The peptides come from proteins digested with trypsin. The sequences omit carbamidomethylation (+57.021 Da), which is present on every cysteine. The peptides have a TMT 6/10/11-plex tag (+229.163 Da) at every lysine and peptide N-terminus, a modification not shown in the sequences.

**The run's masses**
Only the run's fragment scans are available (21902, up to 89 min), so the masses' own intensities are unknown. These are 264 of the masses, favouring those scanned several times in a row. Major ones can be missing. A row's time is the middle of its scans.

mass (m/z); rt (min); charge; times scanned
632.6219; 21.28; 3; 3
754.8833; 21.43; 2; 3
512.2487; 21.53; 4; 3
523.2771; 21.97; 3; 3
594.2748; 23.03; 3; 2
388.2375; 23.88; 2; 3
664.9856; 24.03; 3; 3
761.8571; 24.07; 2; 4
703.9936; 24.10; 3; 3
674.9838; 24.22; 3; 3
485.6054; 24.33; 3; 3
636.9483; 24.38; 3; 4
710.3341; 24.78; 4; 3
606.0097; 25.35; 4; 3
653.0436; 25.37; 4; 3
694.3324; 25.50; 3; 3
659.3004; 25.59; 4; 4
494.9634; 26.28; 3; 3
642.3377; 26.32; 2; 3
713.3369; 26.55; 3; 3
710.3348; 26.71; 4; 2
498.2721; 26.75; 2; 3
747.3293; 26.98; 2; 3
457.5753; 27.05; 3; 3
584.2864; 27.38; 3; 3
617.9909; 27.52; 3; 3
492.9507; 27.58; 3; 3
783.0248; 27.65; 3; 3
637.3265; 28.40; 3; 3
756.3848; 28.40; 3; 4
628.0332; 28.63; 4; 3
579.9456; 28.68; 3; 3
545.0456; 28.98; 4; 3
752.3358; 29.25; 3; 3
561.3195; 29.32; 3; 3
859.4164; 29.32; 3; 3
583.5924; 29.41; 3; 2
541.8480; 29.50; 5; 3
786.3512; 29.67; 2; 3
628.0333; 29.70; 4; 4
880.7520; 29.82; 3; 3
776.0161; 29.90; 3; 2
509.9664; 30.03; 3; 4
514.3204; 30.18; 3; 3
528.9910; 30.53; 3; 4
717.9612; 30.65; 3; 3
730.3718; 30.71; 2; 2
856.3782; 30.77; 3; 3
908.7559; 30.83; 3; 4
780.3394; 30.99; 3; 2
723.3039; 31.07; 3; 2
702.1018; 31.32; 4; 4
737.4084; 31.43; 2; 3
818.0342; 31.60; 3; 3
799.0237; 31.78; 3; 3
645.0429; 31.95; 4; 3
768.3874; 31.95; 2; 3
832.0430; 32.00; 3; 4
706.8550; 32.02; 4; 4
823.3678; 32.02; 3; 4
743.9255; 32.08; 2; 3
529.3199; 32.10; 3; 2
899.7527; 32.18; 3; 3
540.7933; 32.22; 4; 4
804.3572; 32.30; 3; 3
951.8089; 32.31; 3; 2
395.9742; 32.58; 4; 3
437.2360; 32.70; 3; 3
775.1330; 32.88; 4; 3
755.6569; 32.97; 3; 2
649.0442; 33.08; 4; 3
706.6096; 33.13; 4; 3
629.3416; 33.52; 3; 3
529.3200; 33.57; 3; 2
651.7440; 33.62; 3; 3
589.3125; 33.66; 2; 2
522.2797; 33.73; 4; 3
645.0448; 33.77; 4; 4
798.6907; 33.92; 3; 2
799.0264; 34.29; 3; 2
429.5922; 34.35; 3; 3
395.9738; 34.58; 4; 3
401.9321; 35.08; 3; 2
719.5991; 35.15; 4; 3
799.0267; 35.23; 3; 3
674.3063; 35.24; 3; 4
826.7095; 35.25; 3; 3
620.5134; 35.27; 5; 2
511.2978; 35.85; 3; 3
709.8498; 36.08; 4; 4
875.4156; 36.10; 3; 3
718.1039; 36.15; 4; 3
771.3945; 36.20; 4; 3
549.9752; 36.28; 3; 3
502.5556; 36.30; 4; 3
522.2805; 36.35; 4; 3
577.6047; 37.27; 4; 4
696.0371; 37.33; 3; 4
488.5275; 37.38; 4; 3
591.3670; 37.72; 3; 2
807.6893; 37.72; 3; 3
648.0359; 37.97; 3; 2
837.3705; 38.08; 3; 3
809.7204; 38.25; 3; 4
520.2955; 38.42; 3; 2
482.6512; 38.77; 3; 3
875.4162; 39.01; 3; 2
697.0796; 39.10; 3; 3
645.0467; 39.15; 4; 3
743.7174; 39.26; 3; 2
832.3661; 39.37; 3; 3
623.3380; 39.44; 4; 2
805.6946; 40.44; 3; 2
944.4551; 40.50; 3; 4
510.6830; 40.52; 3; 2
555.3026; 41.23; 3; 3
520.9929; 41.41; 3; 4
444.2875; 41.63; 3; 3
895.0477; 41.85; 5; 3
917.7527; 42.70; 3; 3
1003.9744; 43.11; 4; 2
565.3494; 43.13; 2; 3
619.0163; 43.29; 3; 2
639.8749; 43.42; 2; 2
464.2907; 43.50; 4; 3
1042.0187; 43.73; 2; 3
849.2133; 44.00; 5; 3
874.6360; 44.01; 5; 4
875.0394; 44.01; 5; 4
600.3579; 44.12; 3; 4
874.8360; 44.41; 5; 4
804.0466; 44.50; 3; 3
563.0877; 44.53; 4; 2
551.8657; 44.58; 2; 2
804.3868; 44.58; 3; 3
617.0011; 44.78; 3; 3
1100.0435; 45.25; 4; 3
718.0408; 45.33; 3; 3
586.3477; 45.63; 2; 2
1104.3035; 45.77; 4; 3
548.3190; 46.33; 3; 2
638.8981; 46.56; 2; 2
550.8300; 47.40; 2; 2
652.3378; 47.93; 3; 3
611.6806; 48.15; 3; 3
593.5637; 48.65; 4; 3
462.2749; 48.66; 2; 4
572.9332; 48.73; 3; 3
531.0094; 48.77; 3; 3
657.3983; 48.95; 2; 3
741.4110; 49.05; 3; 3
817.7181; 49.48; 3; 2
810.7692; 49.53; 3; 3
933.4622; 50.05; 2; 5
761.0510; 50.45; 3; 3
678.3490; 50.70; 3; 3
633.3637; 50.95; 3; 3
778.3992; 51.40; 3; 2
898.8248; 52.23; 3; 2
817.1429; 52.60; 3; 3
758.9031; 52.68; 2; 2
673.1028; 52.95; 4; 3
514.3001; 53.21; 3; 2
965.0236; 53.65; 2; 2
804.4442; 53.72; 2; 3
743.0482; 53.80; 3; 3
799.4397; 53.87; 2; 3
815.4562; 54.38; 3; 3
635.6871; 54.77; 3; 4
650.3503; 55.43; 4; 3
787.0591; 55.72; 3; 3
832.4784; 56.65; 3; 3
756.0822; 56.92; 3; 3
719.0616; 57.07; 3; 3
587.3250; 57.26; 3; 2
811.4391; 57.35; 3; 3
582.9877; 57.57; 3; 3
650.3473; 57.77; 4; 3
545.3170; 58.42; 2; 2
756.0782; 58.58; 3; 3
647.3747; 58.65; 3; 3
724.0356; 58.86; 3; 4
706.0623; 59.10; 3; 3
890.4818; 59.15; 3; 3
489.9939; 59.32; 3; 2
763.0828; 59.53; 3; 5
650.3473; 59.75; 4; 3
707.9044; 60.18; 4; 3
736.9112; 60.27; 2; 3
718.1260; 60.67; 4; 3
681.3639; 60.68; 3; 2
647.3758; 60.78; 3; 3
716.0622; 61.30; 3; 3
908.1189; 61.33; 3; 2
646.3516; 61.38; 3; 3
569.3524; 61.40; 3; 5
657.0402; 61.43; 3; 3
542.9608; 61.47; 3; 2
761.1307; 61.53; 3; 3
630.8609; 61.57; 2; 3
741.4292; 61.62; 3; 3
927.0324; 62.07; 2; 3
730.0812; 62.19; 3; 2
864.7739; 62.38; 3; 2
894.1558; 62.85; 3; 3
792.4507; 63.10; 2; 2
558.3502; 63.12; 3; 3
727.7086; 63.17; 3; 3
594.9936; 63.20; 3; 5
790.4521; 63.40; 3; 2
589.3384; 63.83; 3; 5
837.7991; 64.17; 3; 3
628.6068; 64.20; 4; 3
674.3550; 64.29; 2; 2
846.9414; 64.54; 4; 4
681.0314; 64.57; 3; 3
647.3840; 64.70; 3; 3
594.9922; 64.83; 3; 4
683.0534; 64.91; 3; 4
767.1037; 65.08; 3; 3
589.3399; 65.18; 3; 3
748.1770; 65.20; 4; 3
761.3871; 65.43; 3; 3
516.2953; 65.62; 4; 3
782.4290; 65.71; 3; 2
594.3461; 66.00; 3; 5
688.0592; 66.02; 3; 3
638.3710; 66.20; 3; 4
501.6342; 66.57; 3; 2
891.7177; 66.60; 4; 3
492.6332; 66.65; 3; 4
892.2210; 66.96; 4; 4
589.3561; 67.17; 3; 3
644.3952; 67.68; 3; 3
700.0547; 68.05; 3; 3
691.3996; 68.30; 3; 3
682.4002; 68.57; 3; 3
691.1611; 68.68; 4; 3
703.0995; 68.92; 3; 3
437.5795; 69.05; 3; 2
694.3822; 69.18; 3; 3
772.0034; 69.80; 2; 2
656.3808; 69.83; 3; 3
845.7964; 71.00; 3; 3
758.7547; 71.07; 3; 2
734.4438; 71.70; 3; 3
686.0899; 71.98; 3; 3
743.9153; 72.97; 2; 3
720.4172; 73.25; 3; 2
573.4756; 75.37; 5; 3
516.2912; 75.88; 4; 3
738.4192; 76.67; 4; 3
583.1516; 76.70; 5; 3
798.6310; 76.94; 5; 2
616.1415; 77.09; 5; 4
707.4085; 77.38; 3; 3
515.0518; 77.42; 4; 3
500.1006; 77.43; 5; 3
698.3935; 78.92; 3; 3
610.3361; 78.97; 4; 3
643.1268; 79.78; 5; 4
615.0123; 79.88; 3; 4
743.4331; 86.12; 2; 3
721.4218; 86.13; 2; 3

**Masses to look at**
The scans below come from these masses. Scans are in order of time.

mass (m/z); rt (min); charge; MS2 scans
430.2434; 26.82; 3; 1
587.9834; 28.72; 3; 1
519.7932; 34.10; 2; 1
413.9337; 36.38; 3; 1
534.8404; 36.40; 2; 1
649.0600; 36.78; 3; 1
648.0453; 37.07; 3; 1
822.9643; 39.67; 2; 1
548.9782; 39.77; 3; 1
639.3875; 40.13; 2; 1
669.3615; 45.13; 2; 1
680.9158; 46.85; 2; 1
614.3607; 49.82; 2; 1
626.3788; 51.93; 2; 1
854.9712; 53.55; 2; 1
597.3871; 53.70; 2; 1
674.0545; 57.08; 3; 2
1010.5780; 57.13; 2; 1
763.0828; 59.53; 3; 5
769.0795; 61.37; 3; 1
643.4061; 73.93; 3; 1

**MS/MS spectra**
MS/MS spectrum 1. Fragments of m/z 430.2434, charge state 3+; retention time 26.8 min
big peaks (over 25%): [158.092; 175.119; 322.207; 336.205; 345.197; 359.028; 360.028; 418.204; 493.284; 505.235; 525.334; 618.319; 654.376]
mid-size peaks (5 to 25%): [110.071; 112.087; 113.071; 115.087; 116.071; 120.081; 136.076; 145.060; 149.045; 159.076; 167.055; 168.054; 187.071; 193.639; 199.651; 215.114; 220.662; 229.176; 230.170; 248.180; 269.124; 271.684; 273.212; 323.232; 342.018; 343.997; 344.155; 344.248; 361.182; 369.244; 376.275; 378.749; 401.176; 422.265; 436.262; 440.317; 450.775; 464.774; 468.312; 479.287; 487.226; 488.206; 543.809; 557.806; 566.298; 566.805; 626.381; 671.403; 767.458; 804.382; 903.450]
Putative IDs:
1. RVGELSGGER: 99%
Fragment annotation: 175.119 (y1); 361.182 (y3); 418.204 (y4); 505.235 (y5); 618.319 (y6); 804.382 (y8); 903.450 (y9); 193.639 (b1(2+)); 271.684 (b3(2+)); 671.403 (b4); 336.205 (b4(2+)); 436.262 (b6(2+)); 464.774 (b7(2+)); 493.284 (b8(2+)); 557.806 (b9(2+)); 158.092 (y1-17); 344.155 (y3-17); 401.176 (y4-17); 487.226 (y5-18); 488.206 (y5-17); 468.312 (b2-17); 525.334 (b3-17); 654.376 (b4-17); 767.458 (b5-17); 145.060 (int(SG)); 159.076 (int(GE-28)); 187.071 (int(GE)); 112.087 (immonium R-17); 230.170 (whole tag)

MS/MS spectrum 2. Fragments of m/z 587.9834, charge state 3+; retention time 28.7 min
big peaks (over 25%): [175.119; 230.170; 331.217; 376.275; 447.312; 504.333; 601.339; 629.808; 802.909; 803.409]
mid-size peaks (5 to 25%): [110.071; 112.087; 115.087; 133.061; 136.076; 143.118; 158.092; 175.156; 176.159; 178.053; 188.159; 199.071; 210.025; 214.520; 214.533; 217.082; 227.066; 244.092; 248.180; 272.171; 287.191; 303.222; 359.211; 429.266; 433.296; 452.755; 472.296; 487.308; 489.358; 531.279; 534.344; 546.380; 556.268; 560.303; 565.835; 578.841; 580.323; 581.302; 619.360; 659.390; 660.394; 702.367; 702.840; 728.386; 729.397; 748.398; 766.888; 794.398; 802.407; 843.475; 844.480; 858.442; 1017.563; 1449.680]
Putative IDs:
1. ELEQEREDQK: 99%
Fragment annotation: 376.275 (y1); 504.333 (y2); 619.360 (y3); 748.398 (y4); 452.755 (y5(2+)); 581.302 (y7(2+)); 702.367 (y9(2+)); 359.211 (b1); 472.296 (b2); 601.339 (b3); 729.397 (b4); 858.442 (b5); 629.808 (b8(2+)); 487.308 (y2-17); 331.217 (a1); 112.087 (immonium R-17); 230.170 (whole tag)

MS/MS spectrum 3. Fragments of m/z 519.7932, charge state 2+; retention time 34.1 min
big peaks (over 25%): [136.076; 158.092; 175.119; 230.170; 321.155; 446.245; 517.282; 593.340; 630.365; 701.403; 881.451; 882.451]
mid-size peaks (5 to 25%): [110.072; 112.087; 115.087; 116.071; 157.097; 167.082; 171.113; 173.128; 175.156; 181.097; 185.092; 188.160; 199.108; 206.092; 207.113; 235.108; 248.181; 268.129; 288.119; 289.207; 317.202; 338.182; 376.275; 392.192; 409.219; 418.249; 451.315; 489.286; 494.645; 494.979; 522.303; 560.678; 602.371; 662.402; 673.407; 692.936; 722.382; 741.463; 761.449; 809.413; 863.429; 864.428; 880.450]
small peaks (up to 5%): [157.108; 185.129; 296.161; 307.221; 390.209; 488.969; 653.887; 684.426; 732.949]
Putative IDs:
1. SEALAYR: 99%
Fragment annotation: 175.119 (y1); 338.182 (y2); 409.219 (y3); 522.303 (y4); 593.340 (y5); 722.382 (y6); 317.202 (b1); 446.245 (b2); 517.282 (b3); 630.365 (b4); 701.403 (b5); 157.108 (y1-18); 158.092 (y1-17); 321.155 (y2-17); 392.192 (y3-17); 289.207 (a1); 418.249 (a2); 489.286 (a3); 602.371 (a4); 673.407 (a5); 185.129 (int(AL)); 207.113 (int(AY-28)); 235.108 (int(AY)); 112.087 (immonium R-17); 136.076 (immonium Y); 230.170 (whole tag)

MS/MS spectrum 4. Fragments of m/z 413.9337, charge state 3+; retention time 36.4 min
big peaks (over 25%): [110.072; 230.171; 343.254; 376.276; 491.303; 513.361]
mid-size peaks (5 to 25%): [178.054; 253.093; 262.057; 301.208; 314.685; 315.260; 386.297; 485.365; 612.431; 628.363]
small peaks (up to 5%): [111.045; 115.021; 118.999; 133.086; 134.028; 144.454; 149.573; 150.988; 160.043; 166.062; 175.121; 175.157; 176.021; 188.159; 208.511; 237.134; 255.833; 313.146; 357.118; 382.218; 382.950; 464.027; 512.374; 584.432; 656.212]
Putative IDs:
1. LAVVHDK: 90%
Fragment annotation: 376.276 (y1); 491.303 (y2); 628.363 (y3); 314.685 (y3(2+)); 343.254 (b1); 513.361 (b3); 612.431 (b4); 315.260 (a1); 386.297 (a2); 485.365 (a3); 584.432 (a4); 237.134 (int(VH)); 253.093 (int(HD)); 110.072 (immonium H); 230.171 (whole tag)

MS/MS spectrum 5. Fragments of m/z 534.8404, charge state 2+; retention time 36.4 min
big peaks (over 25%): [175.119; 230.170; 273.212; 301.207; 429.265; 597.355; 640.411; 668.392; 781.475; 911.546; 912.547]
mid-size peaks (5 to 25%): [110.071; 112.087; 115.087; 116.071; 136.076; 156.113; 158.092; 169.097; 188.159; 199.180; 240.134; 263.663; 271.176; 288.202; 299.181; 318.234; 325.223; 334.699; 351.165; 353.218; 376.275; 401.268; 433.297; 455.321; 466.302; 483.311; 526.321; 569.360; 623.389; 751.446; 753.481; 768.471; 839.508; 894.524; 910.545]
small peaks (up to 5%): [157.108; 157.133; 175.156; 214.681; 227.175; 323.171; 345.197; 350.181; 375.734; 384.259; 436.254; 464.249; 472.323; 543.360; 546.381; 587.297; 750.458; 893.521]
Putative IDs:
1. AQPAAIIR: 99%
Fragment annotation: 175.119 (y1); 288.202 (y2); 472.323 (y4); 543.360 (y5); 640.411 (y6); 768.471 (y7); 301.207 (b1); 429.265 (b2); 526.321 (b3); 597.355 (b4); 668.392 (b5); 781.475 (b6); 157.108 (y1-18); 158.092 (y1-17); 271.176 (y2-17); 384.259 (y3-17); 623.389 (y6-17); 751.446 (y7-17); 273.212 (a1); 401.268 (a2); 569.360 (a4); 753.481 (a6); 169.097 (int(PA)); 199.180 (int(II-28)); 227.175 (int(II)); 240.134 (int(PAA)); 353.218 (int(PAAI)); 466.302 (int(PAAII)); 112.087 (immonium R-17); 230.170 (whole tag)

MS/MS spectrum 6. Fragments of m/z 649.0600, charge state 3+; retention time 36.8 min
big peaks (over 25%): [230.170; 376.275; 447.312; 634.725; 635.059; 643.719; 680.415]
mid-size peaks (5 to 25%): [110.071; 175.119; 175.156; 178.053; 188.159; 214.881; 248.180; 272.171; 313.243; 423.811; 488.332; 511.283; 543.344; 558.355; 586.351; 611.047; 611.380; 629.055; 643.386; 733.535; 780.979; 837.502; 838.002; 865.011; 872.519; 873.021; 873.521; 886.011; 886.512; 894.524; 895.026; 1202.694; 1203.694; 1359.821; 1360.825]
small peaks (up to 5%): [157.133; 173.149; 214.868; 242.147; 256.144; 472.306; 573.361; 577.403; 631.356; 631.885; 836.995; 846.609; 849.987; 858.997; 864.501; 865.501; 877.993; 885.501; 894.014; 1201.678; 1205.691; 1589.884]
Putative IDs:
1. NLEDGINNLKK: 85%
Fragment annotation: 376.275 (y1); 733.535 (y2); 846.609 (y3); 423.811 (y3(2+)); 1359.821 (y8); 680.415 (y8(2+)); 586.351 (b3); 558.355 (a3); 643.386 (p-17(3+)); 230.170 (whole tag); 643.719 (p-17(3+) iso1); 1360.825 (y8 iso1)

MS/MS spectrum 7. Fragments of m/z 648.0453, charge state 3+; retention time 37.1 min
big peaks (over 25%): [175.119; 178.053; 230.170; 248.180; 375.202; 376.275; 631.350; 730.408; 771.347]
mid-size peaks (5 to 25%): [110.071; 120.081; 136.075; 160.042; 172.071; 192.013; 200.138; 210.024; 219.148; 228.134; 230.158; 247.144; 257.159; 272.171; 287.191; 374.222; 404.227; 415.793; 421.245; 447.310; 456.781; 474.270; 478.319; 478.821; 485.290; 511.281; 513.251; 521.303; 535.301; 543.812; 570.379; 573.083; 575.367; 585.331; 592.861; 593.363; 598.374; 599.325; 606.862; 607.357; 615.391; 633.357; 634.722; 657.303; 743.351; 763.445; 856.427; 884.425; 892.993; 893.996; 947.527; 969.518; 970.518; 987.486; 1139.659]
Putative IDs:
1. GPTIKPCPPCK: 90%
Fragment annotation: 376.275 (y1); 633.357 (y3); 730.408 (y4); 987.486 (y6); 287.191 (b1); 485.290 (b3); 598.374 (b4); 478.319 (b5(2+)); 606.862 (b7(2+)); 570.379 (a4); 230.170 (whole tag)

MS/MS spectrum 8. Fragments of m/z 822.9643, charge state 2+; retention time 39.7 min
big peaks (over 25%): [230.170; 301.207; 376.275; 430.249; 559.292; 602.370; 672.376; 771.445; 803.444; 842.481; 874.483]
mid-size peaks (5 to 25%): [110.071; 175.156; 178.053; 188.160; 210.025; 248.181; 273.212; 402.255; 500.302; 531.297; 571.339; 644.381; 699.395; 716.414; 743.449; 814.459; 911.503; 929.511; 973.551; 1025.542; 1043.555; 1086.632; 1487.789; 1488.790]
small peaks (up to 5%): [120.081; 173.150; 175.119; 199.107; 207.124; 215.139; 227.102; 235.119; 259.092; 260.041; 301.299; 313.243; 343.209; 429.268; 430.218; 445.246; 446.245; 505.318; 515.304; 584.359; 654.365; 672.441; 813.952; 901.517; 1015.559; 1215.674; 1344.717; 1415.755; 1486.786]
Putative IDs:
1. AEEIVASNPEK: 99%
Fragment annotation: 376.275 (y1); 505.318 (y2); 602.370 (y3); 716.414 (y4); 803.444 (y5); 874.483 (y6); 973.551 (y7); 1086.632 (y8); 1215.674 (y9); 1344.717 (y10); 301.207 (b1); 430.249 (b2); 559.292 (b3); 672.376 (b4); 771.445 (b5); 842.481 (b6); 929.511 (b7); 1043.555 (b8); 584.359 (y3-18); 654.365 (b4-18); 911.503 (b7-18); 1025.542 (b8-18); 273.212 (a1); 402.255 (a2); 531.297 (a3); 644.381 (a4); 743.449 (a5); 901.517 (a7); 1015.559 (a8); 813.952 (p-18(2+)); 199.107 (int(PE-28)); 227.102 (int(PE)); 259.092 (int(EE)); 230.170 (whole tag)

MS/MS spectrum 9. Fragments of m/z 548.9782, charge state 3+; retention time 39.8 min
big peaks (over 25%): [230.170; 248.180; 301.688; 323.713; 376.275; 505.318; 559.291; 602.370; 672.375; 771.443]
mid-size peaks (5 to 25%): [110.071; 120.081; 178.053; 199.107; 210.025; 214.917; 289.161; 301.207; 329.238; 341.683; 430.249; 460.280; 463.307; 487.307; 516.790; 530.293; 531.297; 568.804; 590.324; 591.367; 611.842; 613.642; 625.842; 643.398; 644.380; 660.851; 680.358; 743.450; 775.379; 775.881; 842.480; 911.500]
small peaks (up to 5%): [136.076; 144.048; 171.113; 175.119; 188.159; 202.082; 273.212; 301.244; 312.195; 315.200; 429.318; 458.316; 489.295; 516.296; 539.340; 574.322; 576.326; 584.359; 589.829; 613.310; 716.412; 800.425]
The same neutral mass as scan 8, at another charge and at about the same time. Shared peaks include scan 8's b3, b4, b5, b6, y1, y2, y3 and y4.
Putative IDs:
1. AEEIVASNPEK: 99%
Fragment annotation: 376.275 (y1); 505.318 (y2); 602.370 (y3); 301.688 (y3(2+)); 716.412 (y4); 301.207 (b1); 430.249 (b2); 559.291 (b3); 672.375 (b4); 771.443 (b5); 842.480 (b6); 487.307 (y2-18); 584.359 (y3-18); 911.500 (b7-18); 273.212 (a1); 531.297 (a3); 644.380 (a4); 743.450 (a5); 171.113 (int(VA)); 202.082 (int(SN)); 230.170 (whole tag)

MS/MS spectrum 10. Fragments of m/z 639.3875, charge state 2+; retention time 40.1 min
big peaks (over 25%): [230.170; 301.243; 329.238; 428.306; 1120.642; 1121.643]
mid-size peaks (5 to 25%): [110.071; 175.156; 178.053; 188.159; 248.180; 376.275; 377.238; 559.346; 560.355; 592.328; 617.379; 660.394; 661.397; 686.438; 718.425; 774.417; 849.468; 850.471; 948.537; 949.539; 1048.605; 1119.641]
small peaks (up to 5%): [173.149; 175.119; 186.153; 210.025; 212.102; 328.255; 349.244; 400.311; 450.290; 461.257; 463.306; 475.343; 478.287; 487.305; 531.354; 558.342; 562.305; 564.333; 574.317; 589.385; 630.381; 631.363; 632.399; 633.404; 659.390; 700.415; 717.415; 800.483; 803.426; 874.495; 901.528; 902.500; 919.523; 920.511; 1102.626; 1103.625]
Putative IDs:
1. FTNPNVK: 90%
Fragment annotation: 376.275 (y1); 475.343 (y2); 589.385 (y3); 686.438 (y4); 800.483 (y5); 901.528 (y6); 377.238 (b1); 478.287 (b2); 592.328 (b3); 803.426 (b5); 902.500 (b6); 574.317 (b3-18); 349.244 (a1); 450.290 (a2); 564.333 (a3); 874.495 (a6); 630.381 (p-18(2+)); 230.170 (whole tag)
Looks chimeric with: VVMTGPSK (2+), giving 428.306 (b2); 463.306 (y2); 559.346 (b3); 560.355 (y3); 617.379 (y4); 660.394 (b4); 717.415 (b5); 718.425 (y5); 849.468 (y6); 948.537 (y7)

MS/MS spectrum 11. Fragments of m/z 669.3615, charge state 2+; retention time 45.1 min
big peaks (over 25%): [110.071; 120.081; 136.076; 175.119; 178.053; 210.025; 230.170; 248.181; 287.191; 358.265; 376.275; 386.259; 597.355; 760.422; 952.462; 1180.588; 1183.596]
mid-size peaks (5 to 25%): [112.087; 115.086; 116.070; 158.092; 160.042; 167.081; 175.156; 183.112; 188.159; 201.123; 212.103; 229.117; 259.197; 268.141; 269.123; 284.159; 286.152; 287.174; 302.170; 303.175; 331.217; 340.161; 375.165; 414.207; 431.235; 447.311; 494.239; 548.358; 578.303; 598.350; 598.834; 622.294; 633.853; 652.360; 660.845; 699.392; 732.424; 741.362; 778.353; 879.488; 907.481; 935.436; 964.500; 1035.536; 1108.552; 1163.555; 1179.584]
Putative IDs:
1. GVPNYFGAQR: 99%
Fragment annotation: 175.119 (y1); 303.175 (y2); 431.235 (y4); 578.303 (y5); 741.362 (y6); 952.462 (y8); 287.191 (b1); 386.259 (b2); 597.355 (b4); 760.422 (b5); 907.481 (b6); 964.500 (b7); 1035.536 (b8); 158.092 (y1-17); 286.152 (y2-17); 414.207 (y4-17); 935.436 (y8-17); 259.197 (a1); 358.265 (a2); 732.424 (a5); 879.488 (a6); 660.845 (p-17(2+)); 212.103 (int(PN)); 375.165 (int(PNY)); 112.087 (immonium R-17); 120.081 (immonium F); 136.076 (immonium Y); 230.170 (whole tag)

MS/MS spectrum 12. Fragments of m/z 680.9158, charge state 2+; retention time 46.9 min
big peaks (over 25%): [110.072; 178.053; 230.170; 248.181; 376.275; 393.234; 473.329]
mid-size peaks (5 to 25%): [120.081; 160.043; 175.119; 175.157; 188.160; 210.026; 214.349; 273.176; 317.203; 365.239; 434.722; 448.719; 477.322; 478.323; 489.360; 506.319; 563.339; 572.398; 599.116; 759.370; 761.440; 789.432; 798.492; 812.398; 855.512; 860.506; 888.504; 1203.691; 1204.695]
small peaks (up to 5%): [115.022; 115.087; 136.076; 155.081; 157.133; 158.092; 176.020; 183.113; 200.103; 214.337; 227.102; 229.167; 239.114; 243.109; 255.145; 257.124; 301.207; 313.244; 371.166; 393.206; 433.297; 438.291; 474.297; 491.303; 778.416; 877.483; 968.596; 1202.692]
Putative IDs:
1. YIGPEVPK: 99%
Fragment annotation: 376.275 (y1); 473.329 (y2); 572.398 (y3); 798.492 (y5); 855.512 (y6); 968.596 (y7); 393.234 (b1); 506.319 (b2); 563.339 (b3); 789.432 (b5); 888.504 (b6); 365.239 (a1); 478.323 (a2); 761.440 (a5); 860.506 (a6); 136.076 (immonium Y); 230.170 (whole tag)

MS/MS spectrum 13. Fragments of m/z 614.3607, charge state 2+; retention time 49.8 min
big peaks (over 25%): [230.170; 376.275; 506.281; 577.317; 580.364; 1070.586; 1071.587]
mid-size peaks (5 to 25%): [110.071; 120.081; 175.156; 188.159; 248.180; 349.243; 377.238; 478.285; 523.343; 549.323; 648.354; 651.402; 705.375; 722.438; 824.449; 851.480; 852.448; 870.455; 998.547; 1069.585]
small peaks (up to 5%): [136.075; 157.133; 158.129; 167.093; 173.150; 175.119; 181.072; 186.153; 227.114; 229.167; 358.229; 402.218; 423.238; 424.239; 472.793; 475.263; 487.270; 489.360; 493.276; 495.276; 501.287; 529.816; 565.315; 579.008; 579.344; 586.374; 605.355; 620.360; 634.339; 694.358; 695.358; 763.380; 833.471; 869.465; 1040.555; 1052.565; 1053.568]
Putative IDs:
1. FEAAGFK: 99%
Fragment annotation: 376.275 (y1); 523.343 (y2); 580.364 (y3); 651.402 (y4); 722.438 (y5); 851.480 (y6); 377.238 (b1); 506.281 (b2); 577.317 (b3); 648.354 (b4); 705.375 (b5); 852.448 (b6); 833.471 (y6-18); 349.243 (a1); 478.285 (a2); 549.323 (a3); 620.360 (a4); 824.449 (a6); 605.355 (p-18(2+)); 120.081 (immonium F); 230.170 (whole tag)

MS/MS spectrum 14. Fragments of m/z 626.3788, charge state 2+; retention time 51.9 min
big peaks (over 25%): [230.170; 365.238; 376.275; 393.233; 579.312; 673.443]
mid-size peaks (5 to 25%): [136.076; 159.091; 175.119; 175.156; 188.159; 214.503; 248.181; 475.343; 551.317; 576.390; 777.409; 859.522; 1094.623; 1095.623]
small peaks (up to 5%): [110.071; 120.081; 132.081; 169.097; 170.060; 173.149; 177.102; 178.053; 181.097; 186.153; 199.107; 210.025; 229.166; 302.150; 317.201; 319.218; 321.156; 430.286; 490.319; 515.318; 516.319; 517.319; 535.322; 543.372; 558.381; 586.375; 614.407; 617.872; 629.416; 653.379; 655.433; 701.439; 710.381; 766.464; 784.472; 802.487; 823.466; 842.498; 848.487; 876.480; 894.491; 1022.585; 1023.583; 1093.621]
Putative IDs: no reliable match
A peptide near this m/z would explain some peaks: SLIASTLYR (2+), giving 175.119 (y1); 430.286 (b2); 543.372 (b3); 614.407 (b4); 701.439 (b5); 710.381 (y6); 802.487 (b6); 823.466 (y7)

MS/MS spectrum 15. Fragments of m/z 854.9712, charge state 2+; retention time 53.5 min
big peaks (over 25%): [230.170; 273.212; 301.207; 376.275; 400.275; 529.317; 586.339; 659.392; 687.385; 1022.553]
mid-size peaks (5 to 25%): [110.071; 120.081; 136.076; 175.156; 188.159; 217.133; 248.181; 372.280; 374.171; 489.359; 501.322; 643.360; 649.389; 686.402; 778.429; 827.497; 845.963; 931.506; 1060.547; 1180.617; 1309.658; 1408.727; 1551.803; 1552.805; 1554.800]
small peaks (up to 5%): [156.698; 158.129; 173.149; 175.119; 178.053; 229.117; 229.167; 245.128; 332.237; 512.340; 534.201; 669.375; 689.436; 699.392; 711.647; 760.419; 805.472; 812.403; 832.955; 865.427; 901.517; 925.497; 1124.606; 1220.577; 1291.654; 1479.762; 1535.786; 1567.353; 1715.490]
Putative IDs:
1. AVEGTPFECLK: 99%
Fragment annotation: 376.275 (y1); 489.359 (y2); 649.389 (y3); 778.429 (y4); 925.497 (y5); 1022.553 (y6); 1180.617 (y8); 1309.658 (y9); 1408.727 (y10); 301.207 (b1); 400.275 (b2); 529.317 (b3); 586.339 (b4); 687.385 (b5); 931.506 (b7); 1060.547 (b8); 1220.577 (b9); 760.419 (y4-18); 1291.654 (y9-18); 669.375 (b5-18); 273.212 (a1); 372.280 (a2); 501.322 (a3); 659.392 (a5); 845.963 (p-18(2+)); 217.133 (int(PF-28)); 229.117 (int(VE)); 245.128 (int(PF)); 374.171 (int(PFE)); 534.201 (int(PFEC)); 120.081 (immonium F); 230.170 (whole tag)

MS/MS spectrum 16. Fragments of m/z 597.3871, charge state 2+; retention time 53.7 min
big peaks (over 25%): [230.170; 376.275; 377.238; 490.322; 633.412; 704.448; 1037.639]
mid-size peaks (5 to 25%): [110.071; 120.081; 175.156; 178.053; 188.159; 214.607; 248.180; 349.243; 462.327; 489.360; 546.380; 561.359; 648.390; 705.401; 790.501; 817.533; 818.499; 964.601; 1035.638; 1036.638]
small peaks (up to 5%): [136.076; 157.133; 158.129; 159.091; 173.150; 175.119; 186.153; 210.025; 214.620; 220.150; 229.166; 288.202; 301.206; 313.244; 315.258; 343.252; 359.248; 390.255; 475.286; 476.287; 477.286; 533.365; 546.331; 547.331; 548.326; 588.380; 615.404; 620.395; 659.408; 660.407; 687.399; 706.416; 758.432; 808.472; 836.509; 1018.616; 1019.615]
Putative IDs:
1. FLASGLK: 99%
Fragment annotation: 376.275 (y1); 489.360 (y2); 546.380 (y3); 633.412 (y4); 704.448 (y5); 817.533 (y6); 377.238 (b1); 490.322 (b2); 561.359 (b3); 648.390 (b4); 818.499 (b6); 359.248 (y1-17); 615.404 (y4-18); 687.399 (b5-18); 349.243 (a1); 462.327 (a2); 533.365 (a3); 620.395 (a4); 790.501 (a6); 588.380 (p-18(2+)); 120.081 (immonium F); 230.170 (whole tag)

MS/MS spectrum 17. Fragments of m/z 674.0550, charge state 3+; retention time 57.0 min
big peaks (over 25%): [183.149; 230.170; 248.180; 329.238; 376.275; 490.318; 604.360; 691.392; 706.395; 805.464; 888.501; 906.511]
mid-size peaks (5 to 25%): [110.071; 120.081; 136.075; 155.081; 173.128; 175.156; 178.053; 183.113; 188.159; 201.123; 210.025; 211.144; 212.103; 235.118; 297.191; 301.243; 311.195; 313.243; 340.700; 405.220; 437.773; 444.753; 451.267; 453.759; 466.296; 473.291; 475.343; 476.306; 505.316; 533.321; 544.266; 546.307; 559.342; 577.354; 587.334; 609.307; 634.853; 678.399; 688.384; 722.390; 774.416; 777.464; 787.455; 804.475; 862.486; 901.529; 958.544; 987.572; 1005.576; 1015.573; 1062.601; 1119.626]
Putative IDs:
1. VFTEVTVGGPLSNNK: 99%
Fragment annotation: 376.275 (y1); 490.318 (y2); 604.360 (y3); 691.392 (y4); 804.475 (y5); 901.529 (y6); 451.267 (y6(2+)); 958.544 (y7); 1015.573 (y8); 329.238 (b1); 476.306 (b2); 577.354 (b3); 706.395 (b4); 805.464 (b5); 906.511 (b6); 1005.576 (b7); 1062.601 (b8); 1119.626 (b9); 473.291 (y2-17); 587.334 (y3-17); 559.342 (b3-18); 688.384 (b4-18); 787.455 (b5-18); 888.501 (b6-18); 987.572 (b7-18); 301.243 (a1); 678.399 (a4); 777.464 (a5); 155.081 (int(GP)); 173.128 (int(VT-28)); 183.113 (int(VT-18)); 183.149 (int(PL-28)); 201.123 (int(VT)); 211.144 (int(PL)); 212.103 (int(GGP)); 120.081 (immonium F); 230.170 (whole tag)

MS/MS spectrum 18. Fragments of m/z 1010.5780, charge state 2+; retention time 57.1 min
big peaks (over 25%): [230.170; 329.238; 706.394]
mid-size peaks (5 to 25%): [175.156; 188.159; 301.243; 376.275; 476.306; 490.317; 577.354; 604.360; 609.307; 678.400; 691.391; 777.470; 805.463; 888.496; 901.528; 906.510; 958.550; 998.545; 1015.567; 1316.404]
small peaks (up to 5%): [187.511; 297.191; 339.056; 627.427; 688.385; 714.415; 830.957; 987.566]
The same neutral mass as scan 17, at another charge and at about the same time. The peaks in common include scan 17's b6, y1, y2, y3, y4, y6, y7 and y8.
Putative IDs:
1. VFTEVTVGGPLSNNK: 99%
Fragment annotation: 376.275 (y1); 490.317 (y2); 604.360 (y3); 691.391 (y4); 901.528 (y6); 958.550 (y7); 1015.567 (y8); 329.238 (b1); 476.306 (b2); 577.354 (b3); 706.394 (b4); 805.463 (b5); 906.510 (b6); 998.545 (y8-17); 688.385 (b4-18); 888.496 (b6-18); 987.566 (b7-18); 301.243 (a1); 678.400 (a4); 777.470 (a5); 230.170 (whole tag)

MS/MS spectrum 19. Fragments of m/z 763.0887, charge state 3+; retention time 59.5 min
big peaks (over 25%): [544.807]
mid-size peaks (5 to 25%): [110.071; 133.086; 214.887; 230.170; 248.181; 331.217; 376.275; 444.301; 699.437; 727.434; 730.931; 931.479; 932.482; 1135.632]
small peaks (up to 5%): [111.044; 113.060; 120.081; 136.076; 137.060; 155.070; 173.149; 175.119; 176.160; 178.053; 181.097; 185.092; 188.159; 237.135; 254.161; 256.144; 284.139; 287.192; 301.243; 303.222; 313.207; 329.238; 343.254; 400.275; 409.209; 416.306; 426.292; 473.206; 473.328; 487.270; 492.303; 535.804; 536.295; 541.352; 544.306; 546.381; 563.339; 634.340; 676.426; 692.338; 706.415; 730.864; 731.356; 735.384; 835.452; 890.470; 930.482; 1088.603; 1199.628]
Putative IDs:
1. TLPWPM(ox)LDPRECGLK: 90%
Fragment annotation: 376.275 (y1); 546.381 (y3); 706.415 (y4); 835.452 (y5); 1088.603 (y7); 544.807 (y7(2+)); 331.217 (b1); 444.301 (b2); 541.352 (b3); 727.434 (b4); 1199.628 (b8); 487.270 (y6-18(2+)); 535.804 (y7-18(2+)); 536.295 (y7-17(2+)); 426.292 (b2-18); 1135.632 (b8-64); 303.222 (a1); 416.306 (a2); 699.437 (a4); 254.161 (int(PR)); 256.144 (int(PW-28)); 284.139 (int(PW)); 473.206 (int(PM(ox)LD)); 230.170 (whole tag)

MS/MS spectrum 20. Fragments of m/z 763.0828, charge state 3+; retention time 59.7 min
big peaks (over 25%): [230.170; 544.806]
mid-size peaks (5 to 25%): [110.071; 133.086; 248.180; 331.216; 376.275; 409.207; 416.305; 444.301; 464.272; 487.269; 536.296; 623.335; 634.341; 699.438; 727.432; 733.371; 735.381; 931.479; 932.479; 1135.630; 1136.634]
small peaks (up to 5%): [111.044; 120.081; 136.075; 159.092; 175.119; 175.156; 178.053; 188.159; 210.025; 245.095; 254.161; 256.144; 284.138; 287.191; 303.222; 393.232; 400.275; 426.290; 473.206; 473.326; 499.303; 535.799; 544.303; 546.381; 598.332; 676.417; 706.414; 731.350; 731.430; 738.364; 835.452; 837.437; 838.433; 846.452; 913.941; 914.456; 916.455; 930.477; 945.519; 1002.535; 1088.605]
Same precursor as scan 19 and at about the same time. The peaks in common include scan 19's b2, b4, y1, y3, y4, y5, y7 and y7(2+).
Putative IDs:
1. TLPWPM(ox)LDPRECGLK: 99%
Fragment annotation: 376.275 (y1); 546.381 (y3); 706.414 (y4); 835.452 (y5); 1088.605 (y7); 544.806 (y7(2+)); 331.216 (b1); 444.301 (b2); 727.432 (b4); 535.799 (y7-18(2+)); 536.296 (y7-17(2+)); 426.290 (b2-18); 1135.630 (b8-64); 303.222 (a1); 416.305 (a2); 699.438 (a4); 245.095 (int(PM(ox))); 254.161 (int(PR)); 256.144 (int(PW-28)); 284.138 (int(PW)); 473.206 (int(PM(ox)LD)); 159.092 (immonium W); 230.170 (whole tag); 1136.634 (b8-64 iso1)

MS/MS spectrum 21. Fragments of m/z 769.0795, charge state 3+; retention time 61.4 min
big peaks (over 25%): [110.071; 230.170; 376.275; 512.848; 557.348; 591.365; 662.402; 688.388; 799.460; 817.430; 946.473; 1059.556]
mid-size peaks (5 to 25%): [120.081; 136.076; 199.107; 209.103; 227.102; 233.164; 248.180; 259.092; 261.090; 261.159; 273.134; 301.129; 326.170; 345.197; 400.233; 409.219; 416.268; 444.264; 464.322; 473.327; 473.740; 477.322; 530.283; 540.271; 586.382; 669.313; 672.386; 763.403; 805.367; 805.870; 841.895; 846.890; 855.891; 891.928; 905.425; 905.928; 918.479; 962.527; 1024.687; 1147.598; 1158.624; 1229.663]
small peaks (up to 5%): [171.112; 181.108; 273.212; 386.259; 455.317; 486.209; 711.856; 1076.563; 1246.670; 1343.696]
Putative IDs:
1. DVLMEEIVANYHANTK: 99%
Fragment annotation: 376.275 (y1); 477.322 (y2); 591.365 (y3); 662.402 (y4); 799.460 (y5); 400.233 (y5(2+)); 962.527 (y6); 1076.563 (y7); 1147.598 (y8); 1246.670 (y9); 345.197 (b1); 444.264 (b2); 557.348 (b3); 688.388 (b4); 817.430 (b5); 946.473 (b6); 1059.556 (b7); 1158.624 (b8); 1229.663 (b9); 1343.696 (b10); 416.268 (a2); 918.479 (a6); 763.403 (p-17(3+)); 171.112 (int(VA)); 181.108 (int(HA-28)); 209.103 (int(HA)); 259.092 (int(EE)); 261.090 (int(ME)); 273.134 (int(YH-28)); 301.129 (int(YH)); 486.209 (int(ANYH)); 110.071 (immonium H); 136.076 (immonium Y); 230.170 (whole tag)

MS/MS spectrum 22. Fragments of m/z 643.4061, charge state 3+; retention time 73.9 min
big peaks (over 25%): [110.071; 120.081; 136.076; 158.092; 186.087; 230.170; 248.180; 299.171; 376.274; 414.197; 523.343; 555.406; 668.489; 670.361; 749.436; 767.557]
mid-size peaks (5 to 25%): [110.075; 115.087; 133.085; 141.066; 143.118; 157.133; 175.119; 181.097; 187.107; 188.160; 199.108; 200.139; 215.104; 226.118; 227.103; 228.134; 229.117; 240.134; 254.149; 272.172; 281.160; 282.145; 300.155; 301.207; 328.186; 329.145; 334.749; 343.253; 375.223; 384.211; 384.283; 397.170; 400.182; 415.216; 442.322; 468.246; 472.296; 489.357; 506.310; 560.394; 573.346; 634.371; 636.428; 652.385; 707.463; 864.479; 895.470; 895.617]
Putative IDs:
1. LVLLVQAVNPEFK: 99%
Fragment annotation: 376.274 (y1); 523.343 (y2); 652.385 (y3); 749.436 (y4); 375.223 (y4(2+)); 343.253 (b1); 442.322 (b2); 555.406 (b3); 668.489 (b4); 767.557 (b5); 895.617 (b6); 634.371 (y3-18); 299.171 (int(VQA)); 120.081 (immonium F); 230.170 (whole tag)

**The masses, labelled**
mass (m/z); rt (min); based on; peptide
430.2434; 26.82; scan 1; RVGELSGGER
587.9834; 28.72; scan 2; ELEQEREDQK
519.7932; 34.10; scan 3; SEALAYR
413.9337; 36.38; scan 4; LAVVHDK
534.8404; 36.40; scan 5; AQPAAIIR
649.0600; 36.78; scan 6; NLEDGINNLKK
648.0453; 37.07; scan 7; GPTIKPCPPCK
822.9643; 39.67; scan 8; AEEIVASNPEK
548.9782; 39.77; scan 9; AEEIVASNPEK
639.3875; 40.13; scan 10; FTNPNVK
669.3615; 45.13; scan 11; GVPNYFGAQR
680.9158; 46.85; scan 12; YIGPEVPK
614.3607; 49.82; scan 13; FEAAGFK
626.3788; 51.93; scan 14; unknown
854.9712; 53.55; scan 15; AVEGTPFECLK
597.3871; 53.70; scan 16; FLASGLK
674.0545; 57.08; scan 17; VFTEVTVGGPLSNNK
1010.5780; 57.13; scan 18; VFTEVTVGGPLSNNK
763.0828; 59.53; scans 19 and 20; TLPWPM(ox)LDPRECGLK
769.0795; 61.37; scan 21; DVLMEEIVANYHANTK
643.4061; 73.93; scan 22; LVLLVQAVNPEFK